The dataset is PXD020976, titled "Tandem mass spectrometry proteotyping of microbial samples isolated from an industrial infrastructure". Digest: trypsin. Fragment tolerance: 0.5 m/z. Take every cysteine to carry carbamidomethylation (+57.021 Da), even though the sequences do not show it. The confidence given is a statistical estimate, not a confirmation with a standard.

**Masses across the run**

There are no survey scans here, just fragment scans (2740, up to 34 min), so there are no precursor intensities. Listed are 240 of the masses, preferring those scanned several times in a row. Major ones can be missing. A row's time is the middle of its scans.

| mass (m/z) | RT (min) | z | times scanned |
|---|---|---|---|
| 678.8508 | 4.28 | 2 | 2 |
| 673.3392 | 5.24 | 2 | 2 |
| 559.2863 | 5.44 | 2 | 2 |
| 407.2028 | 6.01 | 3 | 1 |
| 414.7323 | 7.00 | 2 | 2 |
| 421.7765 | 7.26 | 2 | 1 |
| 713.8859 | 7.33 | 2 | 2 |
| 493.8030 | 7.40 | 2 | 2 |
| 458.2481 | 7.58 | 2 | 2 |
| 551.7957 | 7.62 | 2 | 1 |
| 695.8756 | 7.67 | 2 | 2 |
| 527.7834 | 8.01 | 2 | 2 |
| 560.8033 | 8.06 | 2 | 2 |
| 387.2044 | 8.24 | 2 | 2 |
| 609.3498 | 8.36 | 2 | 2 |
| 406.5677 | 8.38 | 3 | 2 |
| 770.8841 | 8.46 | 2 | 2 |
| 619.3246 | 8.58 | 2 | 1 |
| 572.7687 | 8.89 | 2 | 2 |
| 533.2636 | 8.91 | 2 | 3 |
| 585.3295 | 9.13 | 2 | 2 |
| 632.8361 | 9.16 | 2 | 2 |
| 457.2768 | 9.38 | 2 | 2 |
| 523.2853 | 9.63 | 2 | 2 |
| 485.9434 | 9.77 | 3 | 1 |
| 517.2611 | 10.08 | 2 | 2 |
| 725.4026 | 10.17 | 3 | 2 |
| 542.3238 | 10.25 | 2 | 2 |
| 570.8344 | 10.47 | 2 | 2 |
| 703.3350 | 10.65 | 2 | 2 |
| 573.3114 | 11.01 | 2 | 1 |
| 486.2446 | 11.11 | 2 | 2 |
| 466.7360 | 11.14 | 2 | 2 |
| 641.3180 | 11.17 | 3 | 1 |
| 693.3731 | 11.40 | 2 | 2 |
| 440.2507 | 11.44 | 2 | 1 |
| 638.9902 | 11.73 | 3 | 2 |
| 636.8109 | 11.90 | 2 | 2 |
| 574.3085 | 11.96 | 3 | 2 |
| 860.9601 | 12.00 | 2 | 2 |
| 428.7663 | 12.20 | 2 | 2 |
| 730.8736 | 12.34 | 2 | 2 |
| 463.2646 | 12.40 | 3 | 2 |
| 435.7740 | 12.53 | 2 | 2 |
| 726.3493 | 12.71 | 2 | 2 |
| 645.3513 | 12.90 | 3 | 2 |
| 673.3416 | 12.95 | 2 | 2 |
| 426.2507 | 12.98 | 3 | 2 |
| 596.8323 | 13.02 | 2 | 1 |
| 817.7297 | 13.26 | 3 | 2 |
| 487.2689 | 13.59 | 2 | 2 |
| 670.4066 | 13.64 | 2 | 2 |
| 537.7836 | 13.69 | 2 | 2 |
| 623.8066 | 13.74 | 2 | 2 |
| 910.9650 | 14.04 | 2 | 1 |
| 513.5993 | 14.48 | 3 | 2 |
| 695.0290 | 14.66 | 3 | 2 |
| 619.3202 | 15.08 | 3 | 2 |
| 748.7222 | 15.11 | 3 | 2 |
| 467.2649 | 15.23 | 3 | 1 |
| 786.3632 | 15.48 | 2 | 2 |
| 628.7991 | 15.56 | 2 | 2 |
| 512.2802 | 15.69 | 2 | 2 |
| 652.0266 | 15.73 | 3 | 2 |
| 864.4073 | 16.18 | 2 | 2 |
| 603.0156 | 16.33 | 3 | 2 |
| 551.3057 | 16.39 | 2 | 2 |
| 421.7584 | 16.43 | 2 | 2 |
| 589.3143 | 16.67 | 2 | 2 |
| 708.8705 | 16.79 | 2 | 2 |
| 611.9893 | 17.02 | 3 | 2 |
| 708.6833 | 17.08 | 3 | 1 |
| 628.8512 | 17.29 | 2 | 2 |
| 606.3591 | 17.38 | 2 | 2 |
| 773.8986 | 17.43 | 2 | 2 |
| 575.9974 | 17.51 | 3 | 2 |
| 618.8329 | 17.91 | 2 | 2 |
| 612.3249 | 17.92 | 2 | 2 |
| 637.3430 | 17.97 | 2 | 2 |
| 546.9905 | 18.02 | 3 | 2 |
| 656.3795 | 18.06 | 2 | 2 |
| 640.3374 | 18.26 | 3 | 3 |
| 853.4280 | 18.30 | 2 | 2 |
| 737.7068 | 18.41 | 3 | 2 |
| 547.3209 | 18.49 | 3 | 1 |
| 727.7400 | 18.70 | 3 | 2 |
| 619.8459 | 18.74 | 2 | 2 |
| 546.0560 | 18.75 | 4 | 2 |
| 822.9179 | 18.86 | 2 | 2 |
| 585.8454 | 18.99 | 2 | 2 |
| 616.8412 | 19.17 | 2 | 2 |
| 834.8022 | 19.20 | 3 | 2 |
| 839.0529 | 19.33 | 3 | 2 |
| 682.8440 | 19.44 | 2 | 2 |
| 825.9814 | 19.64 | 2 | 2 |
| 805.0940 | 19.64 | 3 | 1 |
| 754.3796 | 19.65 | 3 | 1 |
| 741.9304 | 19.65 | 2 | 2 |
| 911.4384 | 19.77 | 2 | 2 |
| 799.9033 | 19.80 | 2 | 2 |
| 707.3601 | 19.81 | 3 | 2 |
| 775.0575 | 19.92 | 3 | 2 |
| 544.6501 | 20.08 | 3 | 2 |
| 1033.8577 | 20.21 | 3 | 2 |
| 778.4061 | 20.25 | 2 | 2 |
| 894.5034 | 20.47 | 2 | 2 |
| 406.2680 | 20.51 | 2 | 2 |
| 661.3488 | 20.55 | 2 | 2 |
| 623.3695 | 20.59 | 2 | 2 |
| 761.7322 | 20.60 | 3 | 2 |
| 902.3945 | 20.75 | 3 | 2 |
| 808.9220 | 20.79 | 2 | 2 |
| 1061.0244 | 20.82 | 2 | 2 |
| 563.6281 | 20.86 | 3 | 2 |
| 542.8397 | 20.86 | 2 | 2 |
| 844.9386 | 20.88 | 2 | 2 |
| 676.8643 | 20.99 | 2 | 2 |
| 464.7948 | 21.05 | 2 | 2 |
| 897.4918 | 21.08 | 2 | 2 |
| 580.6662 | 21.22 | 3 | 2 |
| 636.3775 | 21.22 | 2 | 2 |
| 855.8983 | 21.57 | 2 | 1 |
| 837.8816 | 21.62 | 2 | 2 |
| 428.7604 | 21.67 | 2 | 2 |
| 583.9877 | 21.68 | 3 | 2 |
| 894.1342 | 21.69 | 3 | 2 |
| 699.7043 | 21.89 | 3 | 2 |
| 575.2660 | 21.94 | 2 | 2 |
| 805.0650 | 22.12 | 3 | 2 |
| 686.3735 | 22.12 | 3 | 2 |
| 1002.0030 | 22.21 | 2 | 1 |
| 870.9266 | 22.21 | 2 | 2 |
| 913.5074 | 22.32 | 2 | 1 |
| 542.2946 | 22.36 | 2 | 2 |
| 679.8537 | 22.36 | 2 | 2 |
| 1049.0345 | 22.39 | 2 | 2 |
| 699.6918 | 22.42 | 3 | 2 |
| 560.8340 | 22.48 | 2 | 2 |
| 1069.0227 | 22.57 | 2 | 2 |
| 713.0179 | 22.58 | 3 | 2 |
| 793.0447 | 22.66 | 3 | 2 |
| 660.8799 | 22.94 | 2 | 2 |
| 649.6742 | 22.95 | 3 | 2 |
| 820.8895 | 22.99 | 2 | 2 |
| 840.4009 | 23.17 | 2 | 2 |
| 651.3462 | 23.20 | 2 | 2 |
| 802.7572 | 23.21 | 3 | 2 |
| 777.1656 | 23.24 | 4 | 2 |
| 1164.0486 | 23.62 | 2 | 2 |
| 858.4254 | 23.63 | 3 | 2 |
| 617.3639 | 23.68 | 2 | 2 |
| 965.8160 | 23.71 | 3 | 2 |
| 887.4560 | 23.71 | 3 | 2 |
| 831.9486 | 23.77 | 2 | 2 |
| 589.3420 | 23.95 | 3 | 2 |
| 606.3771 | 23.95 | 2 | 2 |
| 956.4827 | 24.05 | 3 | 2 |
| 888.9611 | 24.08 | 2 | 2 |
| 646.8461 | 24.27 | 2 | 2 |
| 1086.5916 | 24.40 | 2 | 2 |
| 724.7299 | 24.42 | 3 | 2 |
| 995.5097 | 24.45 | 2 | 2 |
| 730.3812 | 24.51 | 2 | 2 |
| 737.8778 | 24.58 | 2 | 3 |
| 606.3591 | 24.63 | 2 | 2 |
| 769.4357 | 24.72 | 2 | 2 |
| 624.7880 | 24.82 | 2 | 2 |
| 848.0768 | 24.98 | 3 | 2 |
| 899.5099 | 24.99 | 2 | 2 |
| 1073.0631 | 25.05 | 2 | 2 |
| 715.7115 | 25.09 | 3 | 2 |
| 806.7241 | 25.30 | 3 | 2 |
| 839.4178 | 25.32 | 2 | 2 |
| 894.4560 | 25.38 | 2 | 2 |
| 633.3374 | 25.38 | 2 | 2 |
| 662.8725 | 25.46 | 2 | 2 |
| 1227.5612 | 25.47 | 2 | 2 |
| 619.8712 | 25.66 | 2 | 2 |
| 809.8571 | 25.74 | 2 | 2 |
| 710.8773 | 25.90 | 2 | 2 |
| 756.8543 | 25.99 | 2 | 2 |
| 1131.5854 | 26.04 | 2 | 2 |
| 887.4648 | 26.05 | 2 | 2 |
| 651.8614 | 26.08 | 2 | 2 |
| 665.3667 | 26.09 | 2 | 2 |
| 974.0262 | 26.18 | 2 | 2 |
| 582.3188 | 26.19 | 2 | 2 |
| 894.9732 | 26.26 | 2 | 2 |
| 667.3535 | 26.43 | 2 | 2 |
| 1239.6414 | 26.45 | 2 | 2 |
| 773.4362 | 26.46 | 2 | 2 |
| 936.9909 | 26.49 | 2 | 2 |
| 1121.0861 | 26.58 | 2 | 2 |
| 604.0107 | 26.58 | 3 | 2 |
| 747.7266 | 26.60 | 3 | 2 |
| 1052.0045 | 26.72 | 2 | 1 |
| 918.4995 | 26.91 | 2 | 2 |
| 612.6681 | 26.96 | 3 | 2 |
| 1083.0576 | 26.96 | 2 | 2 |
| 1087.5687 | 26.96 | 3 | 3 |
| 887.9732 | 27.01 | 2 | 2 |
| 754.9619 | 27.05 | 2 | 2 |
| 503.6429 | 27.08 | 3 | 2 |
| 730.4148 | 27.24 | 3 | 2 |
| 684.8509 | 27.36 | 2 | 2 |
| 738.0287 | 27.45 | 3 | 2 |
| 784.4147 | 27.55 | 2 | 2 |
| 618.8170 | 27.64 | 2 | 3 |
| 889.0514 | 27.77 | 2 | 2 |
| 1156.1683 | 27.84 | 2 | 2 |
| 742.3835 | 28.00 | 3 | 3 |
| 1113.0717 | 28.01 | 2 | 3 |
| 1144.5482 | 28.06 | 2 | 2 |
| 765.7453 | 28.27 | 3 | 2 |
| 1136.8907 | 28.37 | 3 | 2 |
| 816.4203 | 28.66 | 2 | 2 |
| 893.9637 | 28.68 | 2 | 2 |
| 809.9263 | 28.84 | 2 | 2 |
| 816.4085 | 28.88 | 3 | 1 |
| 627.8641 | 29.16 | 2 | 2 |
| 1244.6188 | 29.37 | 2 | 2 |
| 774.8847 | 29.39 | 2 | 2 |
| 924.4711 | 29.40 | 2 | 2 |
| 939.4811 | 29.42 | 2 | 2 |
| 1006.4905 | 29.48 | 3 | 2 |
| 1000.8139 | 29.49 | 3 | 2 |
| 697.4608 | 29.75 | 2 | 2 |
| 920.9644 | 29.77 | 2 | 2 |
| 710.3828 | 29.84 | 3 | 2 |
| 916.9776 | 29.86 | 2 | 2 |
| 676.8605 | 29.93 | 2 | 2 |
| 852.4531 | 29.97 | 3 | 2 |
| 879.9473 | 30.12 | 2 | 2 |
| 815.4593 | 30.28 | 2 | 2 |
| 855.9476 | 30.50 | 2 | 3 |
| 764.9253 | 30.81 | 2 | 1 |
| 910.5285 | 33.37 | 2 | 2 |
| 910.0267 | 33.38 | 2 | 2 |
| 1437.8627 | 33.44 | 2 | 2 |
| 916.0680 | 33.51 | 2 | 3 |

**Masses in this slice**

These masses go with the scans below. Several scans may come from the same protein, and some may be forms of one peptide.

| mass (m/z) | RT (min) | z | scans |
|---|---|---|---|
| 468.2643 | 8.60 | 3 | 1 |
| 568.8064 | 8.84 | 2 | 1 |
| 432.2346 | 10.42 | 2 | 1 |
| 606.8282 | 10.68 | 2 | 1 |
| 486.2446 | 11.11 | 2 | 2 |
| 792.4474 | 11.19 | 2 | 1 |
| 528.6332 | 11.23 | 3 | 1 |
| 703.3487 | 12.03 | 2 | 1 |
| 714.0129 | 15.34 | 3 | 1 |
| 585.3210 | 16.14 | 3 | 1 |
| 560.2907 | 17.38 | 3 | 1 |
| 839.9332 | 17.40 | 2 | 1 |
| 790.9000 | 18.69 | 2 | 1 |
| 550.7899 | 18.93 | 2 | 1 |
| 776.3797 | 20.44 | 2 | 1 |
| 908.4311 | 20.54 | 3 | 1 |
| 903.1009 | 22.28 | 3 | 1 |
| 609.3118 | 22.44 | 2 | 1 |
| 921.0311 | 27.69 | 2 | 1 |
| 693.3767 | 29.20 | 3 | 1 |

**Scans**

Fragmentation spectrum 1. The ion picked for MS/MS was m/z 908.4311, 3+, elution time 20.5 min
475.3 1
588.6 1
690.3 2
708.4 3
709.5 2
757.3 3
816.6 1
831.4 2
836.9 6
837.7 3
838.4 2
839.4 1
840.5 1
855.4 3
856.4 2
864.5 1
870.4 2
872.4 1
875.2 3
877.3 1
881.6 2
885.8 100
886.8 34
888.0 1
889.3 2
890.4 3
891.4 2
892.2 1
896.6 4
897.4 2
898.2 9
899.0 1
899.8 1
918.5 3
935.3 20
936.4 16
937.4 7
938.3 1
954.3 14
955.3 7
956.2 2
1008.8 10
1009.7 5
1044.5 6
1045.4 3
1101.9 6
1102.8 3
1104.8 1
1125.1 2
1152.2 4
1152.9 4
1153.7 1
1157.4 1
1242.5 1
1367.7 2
Labelled peaks:
885.8,y16++
935.3,y17++
1008.8,y18++
1101.9,y20++
1152.2,y21++
870.4,y24+++
708.4,b7
855.4,b8
898.2,b17++
954.3,b9 or b18++
709.5,b7 13C
856.4,b8 13C
Candidate peptides:
* DTGM[Oxidation]TDAFVPCGGRPESIDLISVNR | very strong, 99%
Protein: NAD-specific glutamate dehydrogenase (LEL_02317, A0A168I6L0, Akanthomyces lecanii)

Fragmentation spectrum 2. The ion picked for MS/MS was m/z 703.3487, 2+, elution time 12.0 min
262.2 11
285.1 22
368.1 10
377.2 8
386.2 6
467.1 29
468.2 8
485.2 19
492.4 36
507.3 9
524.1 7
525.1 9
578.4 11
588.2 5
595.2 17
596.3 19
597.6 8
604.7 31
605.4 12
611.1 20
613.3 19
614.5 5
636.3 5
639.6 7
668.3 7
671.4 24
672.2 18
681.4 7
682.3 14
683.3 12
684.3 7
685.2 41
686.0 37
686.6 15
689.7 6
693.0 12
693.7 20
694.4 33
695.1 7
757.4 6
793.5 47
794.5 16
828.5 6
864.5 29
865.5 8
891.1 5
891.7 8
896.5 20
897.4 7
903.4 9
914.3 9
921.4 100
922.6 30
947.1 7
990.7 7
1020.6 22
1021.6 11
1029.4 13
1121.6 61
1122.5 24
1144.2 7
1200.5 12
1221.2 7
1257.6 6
Labelled peaks:
262.2,y2
377.2,y3
492.4,y4
605.4,y5
793.5,y7
864.5,y8
921.4,y9
1020.6,y10
1121.6,y11
611.1,y12++
285.1,b3
386.2,b4
485.2,b5
613.3,b7
914.3,b10
1029.4,b11
588.2,y5-NH3
903.4,y9-H2O
368.1,b4-H2O
467.1,b5-H2O
524.1,b6-H2O
595.2,b7-H2O
596.3,b7-NH3
682.3,b8-H2O
896.5,b10-H2O
694.4,p-H2O++
794.5,y7 13C
865.5,y8 13C
922.6,y9 13C
1021.6,y10 13C
1122.5,y11 13C
Candidate peptides:
* NAVTVGASTIDDSR | very strong, 99%
Protein: Sublitisin-like protease (LEL_03245, A0A168IX39, Akanthomyces lecanii)

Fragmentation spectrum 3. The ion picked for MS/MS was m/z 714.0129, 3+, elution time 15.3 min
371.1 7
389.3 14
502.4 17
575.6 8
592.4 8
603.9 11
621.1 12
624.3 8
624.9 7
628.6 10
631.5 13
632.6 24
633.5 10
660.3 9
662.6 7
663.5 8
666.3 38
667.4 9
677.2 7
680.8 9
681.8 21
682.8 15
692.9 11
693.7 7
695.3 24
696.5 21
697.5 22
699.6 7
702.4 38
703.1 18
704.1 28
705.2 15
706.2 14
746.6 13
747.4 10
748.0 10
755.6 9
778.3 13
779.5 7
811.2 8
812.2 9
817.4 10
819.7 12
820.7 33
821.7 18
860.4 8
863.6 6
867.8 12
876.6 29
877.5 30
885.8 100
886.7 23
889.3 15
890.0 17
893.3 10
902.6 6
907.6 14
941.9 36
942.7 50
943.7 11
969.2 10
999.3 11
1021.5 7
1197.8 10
Labelled peaks:
389.3,y4
502.4,y5
631.5,y6
778.3,y7
1021.5,y9
575.6,y10++
603.9,y11++
632.6,y12++
885.8,y16++
941.9,y17++
628.6,y17+++
666.3,y18+++
695.3,y19+++
877.5,b8
624.3,b12++
681.8,b13++
755.6,b14++
969.2,b18++
746.6,b14-H2O++
876.6,b16++ or y16-H2O++
779.5,y7 13C
Candidate peptides:
* GSLLEM[Oxidation]TEGGKQDFEIGQGK | very strong, 99%
Protein: Fumarylacetoacetase (LEL_02875, A0A168IL34, Akanthomyces lecanii)

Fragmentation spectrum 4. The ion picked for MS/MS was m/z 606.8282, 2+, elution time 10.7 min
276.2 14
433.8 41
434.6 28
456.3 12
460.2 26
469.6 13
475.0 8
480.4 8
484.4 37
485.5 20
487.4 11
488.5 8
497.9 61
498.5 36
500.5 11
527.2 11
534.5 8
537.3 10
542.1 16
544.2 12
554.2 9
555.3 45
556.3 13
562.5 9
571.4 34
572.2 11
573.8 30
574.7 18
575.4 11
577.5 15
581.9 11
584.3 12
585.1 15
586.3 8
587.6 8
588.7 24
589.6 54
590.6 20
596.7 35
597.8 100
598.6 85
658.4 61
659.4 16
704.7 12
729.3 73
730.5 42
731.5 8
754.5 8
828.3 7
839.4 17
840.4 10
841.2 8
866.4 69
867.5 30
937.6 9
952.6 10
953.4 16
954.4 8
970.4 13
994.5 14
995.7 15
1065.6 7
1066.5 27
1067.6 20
Labelled peaks: no assignments
Candidate peptides: none found

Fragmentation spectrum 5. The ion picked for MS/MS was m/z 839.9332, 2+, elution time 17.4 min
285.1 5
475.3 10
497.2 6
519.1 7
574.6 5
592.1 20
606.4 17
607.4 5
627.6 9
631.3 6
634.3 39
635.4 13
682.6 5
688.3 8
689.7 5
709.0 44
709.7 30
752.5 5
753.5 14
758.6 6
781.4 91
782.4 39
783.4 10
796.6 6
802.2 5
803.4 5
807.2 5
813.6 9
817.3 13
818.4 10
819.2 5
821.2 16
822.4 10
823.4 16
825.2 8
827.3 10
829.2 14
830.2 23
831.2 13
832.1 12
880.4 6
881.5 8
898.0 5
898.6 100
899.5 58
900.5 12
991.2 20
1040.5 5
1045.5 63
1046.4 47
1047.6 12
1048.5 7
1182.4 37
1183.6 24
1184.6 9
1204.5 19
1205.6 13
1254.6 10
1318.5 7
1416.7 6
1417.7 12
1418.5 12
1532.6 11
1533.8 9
Labelled peaks:
475.3,y4
688.3,y6
898.6,y8
1045.5,y9
1182.4,y10
592.1,y10++
627.6,y11++
1416.7,y12
709.0,y12++
497.2,b4
634.3,b5
781.4,b6
1204.5,b10
1318.5,b11
1417.7,b12
1532.6,b13
880.4,y8-H2O
635.4,b5 13C
782.4,b6 13C
899.5,y8 13C
1046.4,y9 13C
1183.6,y10 13C
1205.6,b10 13C
1418.5,b12 13C
1533.8,b13 13C
Candidate peptides:
* YVYAHFPINVNVDK | very strong, 99%
Protein: 60S ribosomal protein L9 (LEL_00188, A0A168JMT7, Akanthomyces lecanii)

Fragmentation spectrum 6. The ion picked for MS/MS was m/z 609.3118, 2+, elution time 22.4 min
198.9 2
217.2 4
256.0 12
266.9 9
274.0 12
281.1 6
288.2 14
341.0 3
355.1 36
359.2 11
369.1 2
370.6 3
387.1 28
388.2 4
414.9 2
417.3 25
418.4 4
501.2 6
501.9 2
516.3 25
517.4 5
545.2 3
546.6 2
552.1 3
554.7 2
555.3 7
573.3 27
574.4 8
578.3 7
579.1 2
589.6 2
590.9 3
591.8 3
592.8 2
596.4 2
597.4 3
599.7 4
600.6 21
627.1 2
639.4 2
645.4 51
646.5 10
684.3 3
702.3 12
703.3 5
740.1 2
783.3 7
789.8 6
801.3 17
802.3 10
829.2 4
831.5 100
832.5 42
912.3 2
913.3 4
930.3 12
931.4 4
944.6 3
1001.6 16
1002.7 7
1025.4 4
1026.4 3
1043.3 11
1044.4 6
Labelled peaks:
288.2,y2
417.3,y3
516.3,y4
645.4,y5
831.5,y6
944.6,y7
1001.6,y8
217.2,b2
274.0,b3
387.1,b4
573.3,b5
702.3,b6
801.3,b7
930.3,b8
1043.3,b9
256.0,b3-H2O
369.1,b4-H2O
555.3,b5-H2O
684.3,b6-H2O
783.3,b7-H2O
912.3,b8-H2O
1025.4,b9-H2O
359.2,a4
600.6,p-H2O++
388.2,b4 13C
418.4,y3 13C
517.4,y4 13C
574.4,b5 13C
646.5,y5 13C
703.3,b6 13C
802.3,b7 13C
832.5,y6 13C
931.4,b8 13C
1002.7,y8 13C
1026.4,b9-H2O 13C
1044.4,b9 13C
Candidate peptides:
* DTGLWEVEIR | very strong, 99%
Protein: 60S ribosomal protein L9 (LEL_00188, A0A168JMT7, Akanthomyces lecanii)

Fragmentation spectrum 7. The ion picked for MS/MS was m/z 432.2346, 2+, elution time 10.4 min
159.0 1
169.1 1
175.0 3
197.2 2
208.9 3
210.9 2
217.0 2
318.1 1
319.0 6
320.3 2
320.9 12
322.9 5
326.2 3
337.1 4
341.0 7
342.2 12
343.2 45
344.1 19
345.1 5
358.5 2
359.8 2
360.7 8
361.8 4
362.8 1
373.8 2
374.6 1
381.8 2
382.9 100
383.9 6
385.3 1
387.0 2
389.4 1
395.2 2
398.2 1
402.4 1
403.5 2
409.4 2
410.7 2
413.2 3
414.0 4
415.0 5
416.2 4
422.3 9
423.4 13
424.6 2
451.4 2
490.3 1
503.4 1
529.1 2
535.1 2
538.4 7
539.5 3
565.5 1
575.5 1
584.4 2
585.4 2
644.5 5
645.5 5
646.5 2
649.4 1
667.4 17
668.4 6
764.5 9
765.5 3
Labelled peaks:
175.0,y1
538.4,y4
667.4,y5
764.5,y6
382.9,y6++
197.2,b2
326.2,b3
413.2,b4
423.4,p-H2O++
539.5,y4 13C
668.4,y5 13C
765.5,y6 13C
Candidate peptides:
* VPESYLR | strong, 95%
Protein: NAD-specific glutamate dehydrogenase (LEL_02317, A0A168I6L0, Akanthomyces lecanii)

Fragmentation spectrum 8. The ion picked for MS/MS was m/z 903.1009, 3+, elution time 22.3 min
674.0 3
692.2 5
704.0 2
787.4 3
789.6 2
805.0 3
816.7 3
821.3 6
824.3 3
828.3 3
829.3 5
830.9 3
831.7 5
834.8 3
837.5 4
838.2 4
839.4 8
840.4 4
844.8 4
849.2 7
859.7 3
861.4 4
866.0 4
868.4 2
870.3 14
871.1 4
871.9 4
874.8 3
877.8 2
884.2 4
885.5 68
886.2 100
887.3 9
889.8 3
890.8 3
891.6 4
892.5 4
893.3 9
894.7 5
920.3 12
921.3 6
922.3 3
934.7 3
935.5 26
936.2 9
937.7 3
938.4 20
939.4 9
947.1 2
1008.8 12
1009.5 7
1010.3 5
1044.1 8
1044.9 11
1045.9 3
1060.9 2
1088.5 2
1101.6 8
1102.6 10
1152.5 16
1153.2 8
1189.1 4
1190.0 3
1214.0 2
Relative to scan 1, this peptide measures about 15.99 Da lighter. The peaks in common include that scan's y16++ and y18++. Moved by the same mass: that scan's b7 to 692.2, b8 to 839.4.
Labelled peaks:
885.5,y16++
1008.8,y18++
1044.1,y19++
692.2,b7
839.4,b8
938.4,b9
920.3,b9-H2O
840.4,b8 13C
921.3,b9-H2O 13C
939.4,b9 13C
Candidate peptides:
* DTGMTDAFVPCGGRPESIDLISVNR | strong, 90%
Protein: NAD-specific glutamate dehydrogenase (LEL_02317, A0A168I6L0, Akanthomyces lecanii)

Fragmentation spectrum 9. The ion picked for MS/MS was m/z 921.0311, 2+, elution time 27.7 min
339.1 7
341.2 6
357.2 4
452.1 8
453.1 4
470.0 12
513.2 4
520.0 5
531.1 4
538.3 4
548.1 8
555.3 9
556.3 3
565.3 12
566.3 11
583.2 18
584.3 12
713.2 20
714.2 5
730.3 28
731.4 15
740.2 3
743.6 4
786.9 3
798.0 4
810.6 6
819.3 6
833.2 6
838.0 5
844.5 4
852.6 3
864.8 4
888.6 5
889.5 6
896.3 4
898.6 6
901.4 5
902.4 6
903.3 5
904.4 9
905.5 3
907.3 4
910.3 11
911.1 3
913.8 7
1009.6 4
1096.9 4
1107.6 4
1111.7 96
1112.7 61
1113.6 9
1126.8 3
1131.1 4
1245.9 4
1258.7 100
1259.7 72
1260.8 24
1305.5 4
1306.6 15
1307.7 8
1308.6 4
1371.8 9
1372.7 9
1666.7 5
Labelled peaks:
1111.7,y11
1258.7,y12
1371.8,y13
357.2,b3
470.0,b4
583.2,b5
730.3,b6
1126.8,b10
896.3,y9-NH3
339.1,b3-H2O
452.1,b4-H2O
565.3,b5-H2O
713.2,b6-NH3
810.6,b7-NH3
910.3,b8-H2O
555.3,a5 or y5-H2O
714.2,b6-NH3 13C
731.4,b6 13C
911.1,b8-H2O 13C
1112.7,y11 13C
1259.7,y12 13C
1372.7,y13 13C
Candidate peptides:
* ELNLIFPTPTAAALTIR | strong, 90%
Protein: Oligopeptide transporter (LEL_02270, A0A168I5H5, Akanthomyces lecanii)

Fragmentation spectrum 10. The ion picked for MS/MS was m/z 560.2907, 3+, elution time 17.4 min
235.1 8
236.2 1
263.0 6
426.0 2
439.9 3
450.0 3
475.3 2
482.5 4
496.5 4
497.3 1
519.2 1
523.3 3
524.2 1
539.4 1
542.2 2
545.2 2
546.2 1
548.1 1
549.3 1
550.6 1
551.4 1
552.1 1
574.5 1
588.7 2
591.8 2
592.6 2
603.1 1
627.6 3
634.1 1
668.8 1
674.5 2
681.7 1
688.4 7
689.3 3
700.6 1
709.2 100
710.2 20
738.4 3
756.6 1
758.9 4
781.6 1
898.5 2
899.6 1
Same neutral mass as scan 5, in a different charge state and at about the same time. Recurring here: scan 5's y6, y11++ and y12++.
Labelled peaks:
688.4,y6
450.0,y8++
523.3,y9++
627.6,y11++
709.2,y12++
263.0,b2
439.9,b7++
496.5,b8++
235.1,a2
689.3,y6 13C
Candidate peptides:
* YVYAHFPINVNVDK | very strong, 99%
Protein: 60S ribosomal protein L9 (LEL_00188, A0A168JMT7, Akanthomyces lecanii)

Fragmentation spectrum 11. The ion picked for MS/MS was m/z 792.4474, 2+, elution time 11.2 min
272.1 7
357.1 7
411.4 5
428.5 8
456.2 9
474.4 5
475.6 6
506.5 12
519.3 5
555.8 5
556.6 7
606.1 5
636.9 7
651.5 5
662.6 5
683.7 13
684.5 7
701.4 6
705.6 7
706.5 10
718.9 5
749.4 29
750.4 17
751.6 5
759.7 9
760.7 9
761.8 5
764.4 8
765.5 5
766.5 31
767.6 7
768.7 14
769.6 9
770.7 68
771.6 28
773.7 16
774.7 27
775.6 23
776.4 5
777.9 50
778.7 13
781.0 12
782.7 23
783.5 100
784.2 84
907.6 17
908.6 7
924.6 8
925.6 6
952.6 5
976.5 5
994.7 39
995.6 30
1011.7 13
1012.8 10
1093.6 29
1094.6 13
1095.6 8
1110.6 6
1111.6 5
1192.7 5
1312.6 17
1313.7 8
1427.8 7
Labelled peaks:
272.1,y2
428.5,y3
766.5,y6
924.6,y8
1011.7,y9
506.5,y9++
1110.6,y10
555.8,y10++
474.4,b5
1312.6,b13
411.4,y3-NH3
651.5,y5-H2O
907.6,y8-NH3
994.7,y9-NH3
1093.6,y10-NH3
1192.7,y11-NH3
357.1,b4-H2O
456.2,b5-H2O
749.4,y14++ or y6-NH3
783.5,p-H2O++
767.6,y6 13C
908.6,y8-NH3 13C
925.6,y8 13C
995.6,y9-NH3 13C
1012.8,y9 13C
1094.6,y10-NH3 13C
1111.6,y10 13C
1313.7,b13 13C
Candidate peptides:
* SSSIVVSGTPIQRPR | very strong, 99%
Protein: Fumarylacetoacetase (LEL_02875, A0A168IL34, Akanthomyces lecanii)

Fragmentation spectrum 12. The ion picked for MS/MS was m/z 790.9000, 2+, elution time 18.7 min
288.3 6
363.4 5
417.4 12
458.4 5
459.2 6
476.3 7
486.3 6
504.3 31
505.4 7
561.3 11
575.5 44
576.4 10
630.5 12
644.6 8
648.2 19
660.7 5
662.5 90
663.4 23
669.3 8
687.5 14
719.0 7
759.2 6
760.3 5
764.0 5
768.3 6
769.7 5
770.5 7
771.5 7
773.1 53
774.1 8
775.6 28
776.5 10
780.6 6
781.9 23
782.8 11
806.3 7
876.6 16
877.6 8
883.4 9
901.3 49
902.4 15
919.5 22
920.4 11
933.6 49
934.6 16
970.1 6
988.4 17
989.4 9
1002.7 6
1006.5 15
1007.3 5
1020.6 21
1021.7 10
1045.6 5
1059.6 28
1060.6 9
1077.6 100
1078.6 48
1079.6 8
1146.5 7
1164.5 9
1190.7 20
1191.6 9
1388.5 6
Labelled peaks:
288.3,y2
417.4,y3
575.5,y5
662.5,y6
775.6,y7
876.6,y8
933.6,y9
1020.6,y10
1077.6,y11
1190.7,y12
504.3,b5
561.3,b6
648.2,b7
806.3,b9
919.5,b10
1006.5,b11
1164.5,b13
458.4,y9-H2O++
1002.7,y10-H2O
1059.6,y11-H2O
486.3,b5-H2O
630.5,b7-H2O
1045.6,b12-H2O
1146.5,b13-H2O
363.4,a4
476.3,a5
781.9,p-H2O++
505.4,b5 13C
576.4,y5 13C
663.4,y6 13C
776.5,y7 13C
877.6,y8 13C
920.4,b10 13C
934.6,y9 13C
1007.3,b11 13C
1021.7,y10 13C
1078.6,y11 13C
1191.6,y12 13C
Candidate peptides:
* AGDFLGSGTISGTELR | very strong, 99%
Protein: Fumarylacetoacetase (LEL_02875, A0A168IL34, Akanthomyces lecanii)

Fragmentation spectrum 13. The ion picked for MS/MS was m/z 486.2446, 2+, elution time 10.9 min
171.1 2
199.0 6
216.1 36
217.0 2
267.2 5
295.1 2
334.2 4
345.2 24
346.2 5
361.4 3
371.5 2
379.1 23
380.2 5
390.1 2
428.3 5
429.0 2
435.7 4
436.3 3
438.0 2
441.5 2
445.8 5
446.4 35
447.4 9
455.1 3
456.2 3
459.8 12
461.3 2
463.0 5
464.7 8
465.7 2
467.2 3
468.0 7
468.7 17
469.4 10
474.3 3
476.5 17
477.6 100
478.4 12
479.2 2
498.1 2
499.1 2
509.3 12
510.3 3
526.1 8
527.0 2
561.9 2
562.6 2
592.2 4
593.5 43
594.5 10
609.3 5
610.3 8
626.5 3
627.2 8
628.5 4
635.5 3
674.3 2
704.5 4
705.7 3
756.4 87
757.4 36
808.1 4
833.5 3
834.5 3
Labelled peaks:
345.2,y3
446.4,y4
593.5,y5
756.4,y6
216.1,b2
379.1,b3
526.1,b4
627.2,b5
428.3,y4-H2O
199.0,b2-NH3
509.3,b4-NH3
609.3,b5-H2O
610.3,b5-NH3
477.6,p-H2O++
380.2,b3 13C
447.4,y4 13C
510.3,b4-NH3 13C
527.0,b4 13C
594.5,y5 13C
757.4,y6 13C
Candidate peptides:
* TNYFTPTK | very strong, 99%
Protein: NAD-specific glutamate dehydrogenase (LEL_02317, A0A168I6L0, Akanthomyces lecanii)

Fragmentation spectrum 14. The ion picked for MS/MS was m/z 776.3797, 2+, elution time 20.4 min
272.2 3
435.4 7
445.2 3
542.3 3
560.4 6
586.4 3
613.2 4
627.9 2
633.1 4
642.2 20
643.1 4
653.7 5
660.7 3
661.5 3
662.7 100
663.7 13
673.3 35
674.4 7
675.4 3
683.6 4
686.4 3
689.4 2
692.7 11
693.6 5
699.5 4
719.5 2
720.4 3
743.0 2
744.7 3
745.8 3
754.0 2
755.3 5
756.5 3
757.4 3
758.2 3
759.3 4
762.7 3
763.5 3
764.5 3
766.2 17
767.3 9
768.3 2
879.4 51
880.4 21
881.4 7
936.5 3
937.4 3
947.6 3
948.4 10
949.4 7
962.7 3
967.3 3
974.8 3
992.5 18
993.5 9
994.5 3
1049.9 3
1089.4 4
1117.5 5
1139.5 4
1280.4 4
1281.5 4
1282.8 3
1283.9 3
Labelled peaks:
272.2,y2
879.4,y7
992.5,y8
662.7,y11++
560.4,b5
673.3,b6
1117.5,b10
542.3,b5-H2O
674.4,b6 13C
880.4,y7 13C
993.5,y8 13C
Candidate peptides:
* LDPSFLPM[Oxidation]AEYPR | very strong, 99%
Protein: NAD-specific glutamate dehydrogenase (LEL_02317, A0A168I6L0, Akanthomyces lecanii)

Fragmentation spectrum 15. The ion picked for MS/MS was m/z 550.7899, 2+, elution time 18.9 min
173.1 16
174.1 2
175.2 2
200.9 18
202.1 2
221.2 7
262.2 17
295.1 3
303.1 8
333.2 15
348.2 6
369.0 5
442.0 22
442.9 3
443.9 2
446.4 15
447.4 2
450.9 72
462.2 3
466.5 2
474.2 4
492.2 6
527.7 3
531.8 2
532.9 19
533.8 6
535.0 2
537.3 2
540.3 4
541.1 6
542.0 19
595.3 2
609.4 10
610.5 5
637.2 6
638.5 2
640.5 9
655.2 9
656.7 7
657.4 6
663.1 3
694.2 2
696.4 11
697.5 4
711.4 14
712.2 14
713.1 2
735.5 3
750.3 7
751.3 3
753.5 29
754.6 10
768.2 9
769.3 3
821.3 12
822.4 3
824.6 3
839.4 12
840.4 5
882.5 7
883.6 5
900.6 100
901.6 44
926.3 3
Labelled peaks:
262.2,y2
333.2,y3
446.4,y4
609.4,y5
696.4,y6
753.5,y7
900.6,y8
450.9,y8++
200.9,b2
348.2,b3
492.2,b5
655.2,b6
839.4,b8
735.5,y7-H2O
882.5,y8-H2O
474.2,b5-H2O
821.3,b8-H2O
173.1,a2
542.0,p-H2O++
447.4,y4 13C
610.5,y5 13C
697.5,y6 13C
754.6,y7 13C
822.4,b8-H2O 13C
840.4,b8 13C
901.6,y8 13C
Candidate peptides:
* SIFGSYLASR | very strong, 99%
Protein: NAD-specific glutamate dehydrogenase (LEL_02317, A0A168I6L0, Akanthomyces lecanii)

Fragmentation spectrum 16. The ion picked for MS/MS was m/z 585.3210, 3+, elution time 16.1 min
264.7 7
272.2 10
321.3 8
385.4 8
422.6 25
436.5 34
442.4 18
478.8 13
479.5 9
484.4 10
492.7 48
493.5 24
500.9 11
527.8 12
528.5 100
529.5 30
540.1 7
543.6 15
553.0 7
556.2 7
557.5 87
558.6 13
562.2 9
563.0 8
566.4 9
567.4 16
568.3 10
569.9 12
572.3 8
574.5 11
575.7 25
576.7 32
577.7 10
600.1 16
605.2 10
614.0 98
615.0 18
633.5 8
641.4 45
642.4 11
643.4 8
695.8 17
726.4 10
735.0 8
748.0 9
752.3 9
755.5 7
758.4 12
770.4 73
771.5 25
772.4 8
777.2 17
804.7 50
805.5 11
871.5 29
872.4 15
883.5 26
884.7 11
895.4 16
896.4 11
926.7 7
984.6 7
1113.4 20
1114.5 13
Labelled peaks:
528.5,y5
264.7,y5++
641.4,y6
321.3,y6++
770.4,y7
883.5,y8
442.4,y8++
758.4,b6
871.5,b7
436.5,b7++
984.6,b8
492.7,b8++
1113.4,b9
557.5,b9++
614.0,b10++
726.4,b12++
804.7,b14++
529.5,y5 13C
642.4,y6 13C
771.5,y7 13C
872.4,b7 13C
884.7,y8 13C
1114.5,b9 13C
Candidate peptides:
* YIHSQELLEIPQGVK | very strong, 99%
Protein: 60S ribosomal protein L9 (LEL_00188, A0A168JMT7, Akanthomyces lecanii)

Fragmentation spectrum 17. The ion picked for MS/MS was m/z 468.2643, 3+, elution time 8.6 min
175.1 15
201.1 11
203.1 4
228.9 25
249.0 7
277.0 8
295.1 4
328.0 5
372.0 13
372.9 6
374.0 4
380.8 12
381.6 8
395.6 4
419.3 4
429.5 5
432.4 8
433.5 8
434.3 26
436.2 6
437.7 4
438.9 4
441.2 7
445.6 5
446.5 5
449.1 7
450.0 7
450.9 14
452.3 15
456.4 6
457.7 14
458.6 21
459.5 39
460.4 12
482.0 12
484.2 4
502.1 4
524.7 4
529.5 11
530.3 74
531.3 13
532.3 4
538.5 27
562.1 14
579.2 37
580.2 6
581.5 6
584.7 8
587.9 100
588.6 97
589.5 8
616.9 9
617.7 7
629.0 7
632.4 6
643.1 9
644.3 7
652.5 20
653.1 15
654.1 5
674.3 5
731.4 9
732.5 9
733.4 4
Labelled peaks:
380.8,y6++
482.0,y8++
538.5,y9++
587.9,y10++
652.5,y11++
228.9,b2
328.0,b3
441.2,b4
450.9,b8++
629.0,b11++
529.5,y9-H2O++
201.1,a2
Candidate peptides:
* VEVLSDEKLKDK | very strong, 98%
Protein: NAD-specific glutamate dehydrogenase (LEL_02317, A0A168I6L0, Akanthomyces lecanii)

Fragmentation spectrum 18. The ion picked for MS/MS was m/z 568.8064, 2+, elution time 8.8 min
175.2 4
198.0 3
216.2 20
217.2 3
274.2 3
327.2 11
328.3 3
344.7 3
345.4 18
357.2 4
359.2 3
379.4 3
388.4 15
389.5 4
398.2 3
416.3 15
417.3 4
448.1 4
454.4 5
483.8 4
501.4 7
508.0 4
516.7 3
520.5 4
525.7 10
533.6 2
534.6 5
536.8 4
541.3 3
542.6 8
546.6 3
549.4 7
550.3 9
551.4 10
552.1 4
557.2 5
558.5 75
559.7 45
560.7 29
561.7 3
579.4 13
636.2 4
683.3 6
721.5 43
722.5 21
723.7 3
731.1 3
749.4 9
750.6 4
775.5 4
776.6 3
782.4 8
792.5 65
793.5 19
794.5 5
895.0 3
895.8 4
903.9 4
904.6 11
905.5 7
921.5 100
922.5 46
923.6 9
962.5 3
Labelled peaks:
175.2,y1
274.2,y2
388.4,y3
501.4,y4
558.5,y5
721.5,y6
792.5,y7
921.5,y8
525.7,y9++
216.2,b2
345.4,b3
416.3,b4
579.4,b5
749.4,b7
775.5,y7-NH3
904.6,y8-NH3
327.2,b3-H2O
398.2,b4-H2O
551.4,a5
389.5,y3 13C
417.3,b4 13C
722.5,y6 13C
750.6,b7 13C
793.5,y7 13C
905.5,y8-NH3 13C
922.5,y8 13C
Candidate peptides:
* SKEAYGINVR | very strong, 99%
Protein: NAD-specific glutamate dehydrogenase (LEL_02317, A0A168I6L0, Akanthomyces lecanii)

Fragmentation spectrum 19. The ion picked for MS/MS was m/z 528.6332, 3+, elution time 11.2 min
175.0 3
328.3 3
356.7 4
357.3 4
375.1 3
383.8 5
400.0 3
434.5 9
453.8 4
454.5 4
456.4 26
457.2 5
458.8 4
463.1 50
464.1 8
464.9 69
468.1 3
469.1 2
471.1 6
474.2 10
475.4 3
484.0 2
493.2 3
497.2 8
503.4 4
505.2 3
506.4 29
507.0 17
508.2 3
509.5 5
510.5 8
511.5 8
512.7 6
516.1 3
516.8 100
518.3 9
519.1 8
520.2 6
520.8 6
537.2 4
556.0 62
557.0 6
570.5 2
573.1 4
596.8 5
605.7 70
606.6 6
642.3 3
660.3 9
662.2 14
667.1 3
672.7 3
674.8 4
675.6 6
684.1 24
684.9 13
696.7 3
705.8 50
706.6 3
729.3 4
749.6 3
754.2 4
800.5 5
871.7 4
Labelled peaks:
434.5,y7++
463.1,y8++
506.4,y9++
605.7,y11++
662.2,y12++
375.1,b4
474.2,b5
660.3,b7
497.2,y9-H2O++
556.0,y10++ or y4
705.8,y13++ or b14++
Candidate peptides:
* SSSIVVSGTPIQRPR | very strong, 99%
Protein: Fumarylacetoacetase (LEL_02875, A0A168IL34, Akanthomyces lecanii)

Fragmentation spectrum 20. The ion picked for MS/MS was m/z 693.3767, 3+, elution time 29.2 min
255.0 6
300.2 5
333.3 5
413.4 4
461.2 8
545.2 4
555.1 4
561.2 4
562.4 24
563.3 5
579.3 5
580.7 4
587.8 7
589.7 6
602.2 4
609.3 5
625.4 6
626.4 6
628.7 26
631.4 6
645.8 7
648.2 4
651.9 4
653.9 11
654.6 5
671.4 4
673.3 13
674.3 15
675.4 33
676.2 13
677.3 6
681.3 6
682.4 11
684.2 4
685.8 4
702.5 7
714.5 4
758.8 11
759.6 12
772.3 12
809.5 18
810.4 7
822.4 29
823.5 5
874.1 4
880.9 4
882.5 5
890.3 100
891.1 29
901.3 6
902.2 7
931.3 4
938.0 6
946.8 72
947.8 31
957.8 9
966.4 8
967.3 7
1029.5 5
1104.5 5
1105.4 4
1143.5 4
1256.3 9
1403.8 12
Labelled peaks:
333.3,y3
461.2,y4
562.4,y5
675.4,y6
822.4,y7
653.9,y12++
890.3,y16++
946.8,y17++
300.2,b3
673.3,b6
772.3,b7
901.3,b8
1029.5,b10
1143.5,b11
628.7,b12++
1403.8,b13
702.5,b13++
758.8,b14++
809.5,b15++
545.2,y5-NH3
957.8,b18-H2O++
676.2,y6 13C
823.5,y7 13C
Candidate peptides:
* SVIPYIVEGANLFITQDAK | very strong, 99%
Protein: NAD-specific glutamate dehydrogenase (LEL_02317, A0A168I6L0, Akanthomyces lecanii)

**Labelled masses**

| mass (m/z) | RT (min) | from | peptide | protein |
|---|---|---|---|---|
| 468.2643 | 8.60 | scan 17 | VEVLSDEKLKDK | NAD-specific glutamate dehydrogenase (A0A168I6L0) |
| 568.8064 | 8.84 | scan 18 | SKEAYGINVR | NAD-specific glutamate dehydrogenase (A0A168I6L0) |
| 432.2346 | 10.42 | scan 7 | VPESYLR | NAD-specific glutamate dehydrogenase (A0A168I6L0) |
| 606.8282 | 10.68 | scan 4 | unassigned | - |
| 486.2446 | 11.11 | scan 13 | TNYFTPTK | NAD-specific glutamate dehydrogenase (A0A168I6L0) |
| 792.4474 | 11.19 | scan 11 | SSSIVVSGTPIQRPR | Fumarylacetoacetase (A0A168IL34) |
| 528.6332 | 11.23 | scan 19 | SSSIVVSGTPIQRPR | Fumarylacetoacetase (A0A168IL34) |
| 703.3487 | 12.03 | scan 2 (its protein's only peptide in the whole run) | NAVTVGASTIDDSR | Sublitisin-like protease (A0A168IX39) (rests on one peptide) |
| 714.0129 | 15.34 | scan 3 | GSLLEM[Oxidation]TEGGKQDFEIGQGK | Fumarylacetoacetase (A0A168IL34) |
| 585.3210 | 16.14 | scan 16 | YIHSQELLEIPQGVK | 60S ribosomal protein L9 (A0A168JMT7) |
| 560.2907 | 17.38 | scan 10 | YVYAHFPINVNVDK | 60S ribosomal protein L9 (A0A168JMT7) |
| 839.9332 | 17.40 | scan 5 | YVYAHFPINVNVDK | 60S ribosomal protein L9 (A0A168JMT7) |
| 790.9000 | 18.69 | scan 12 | AGDFLGSGTISGTELR | Fumarylacetoacetase (A0A168IL34) |
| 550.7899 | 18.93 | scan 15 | SIFGSYLASR | NAD-specific glutamate dehydrogenase (A0A168I6L0) |
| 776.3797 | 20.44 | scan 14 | LDPSFLPM[Oxidation]AEYPR | NAD-specific glutamate dehydrogenase (A0A168I6L0) |
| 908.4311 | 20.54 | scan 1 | DTGM[Oxidation]TDAFVPCGGRPESIDLISVNR | NAD-specific glutamate dehydrogenase (A0A168I6L0) |
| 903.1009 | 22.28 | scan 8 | DTGMTDAFVPCGGRPESIDLISVNR | NAD-specific glutamate dehydrogenase (A0A168I6L0) |
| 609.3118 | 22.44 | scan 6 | DTGLWEVEIR | 60S ribosomal protein L9 (A0A168JMT7) |
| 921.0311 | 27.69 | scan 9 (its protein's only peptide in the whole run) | ELNLIFPTPTAAALTIR | Oligopeptide transporter (A0A168I5H5) (rests on one peptide) |
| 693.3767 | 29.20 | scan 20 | SVIPYIVEGANLFITQDAK | NAD-specific glutamate dehydrogenase (A0A168I6L0) |

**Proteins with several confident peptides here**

- Scans 1, 7, 8, 13, 14, 15, 17, 18 and 20: 8 peptides of NAD-specific glutamate dehydrogenase (LEL_02317, A0A168I6L0, Akanthomyces lecanii). These scans cover residues 473-484, 511-518, 525-537, 572-581, 827-851, 858-876 and 1020-1036 of its 1081 residues.
- Scans 3, 11, 12 and 19: 3 peptides of Fumarylacetoacetase (LEL_02875, A0A168IL34, Akanthomyces lecanii). These scans cover residues 169-183, 352-367 and 370-389 of its 428 residues.
- Scans 5, 6, 10 and 16: 3 peptides of 60S ribosomal protein L9 (LEL_00188, A0A168JMT7, Akanthomyces lecanii). These scans cover residues 3-17, 92-105 and 108-117 of its 192 residues.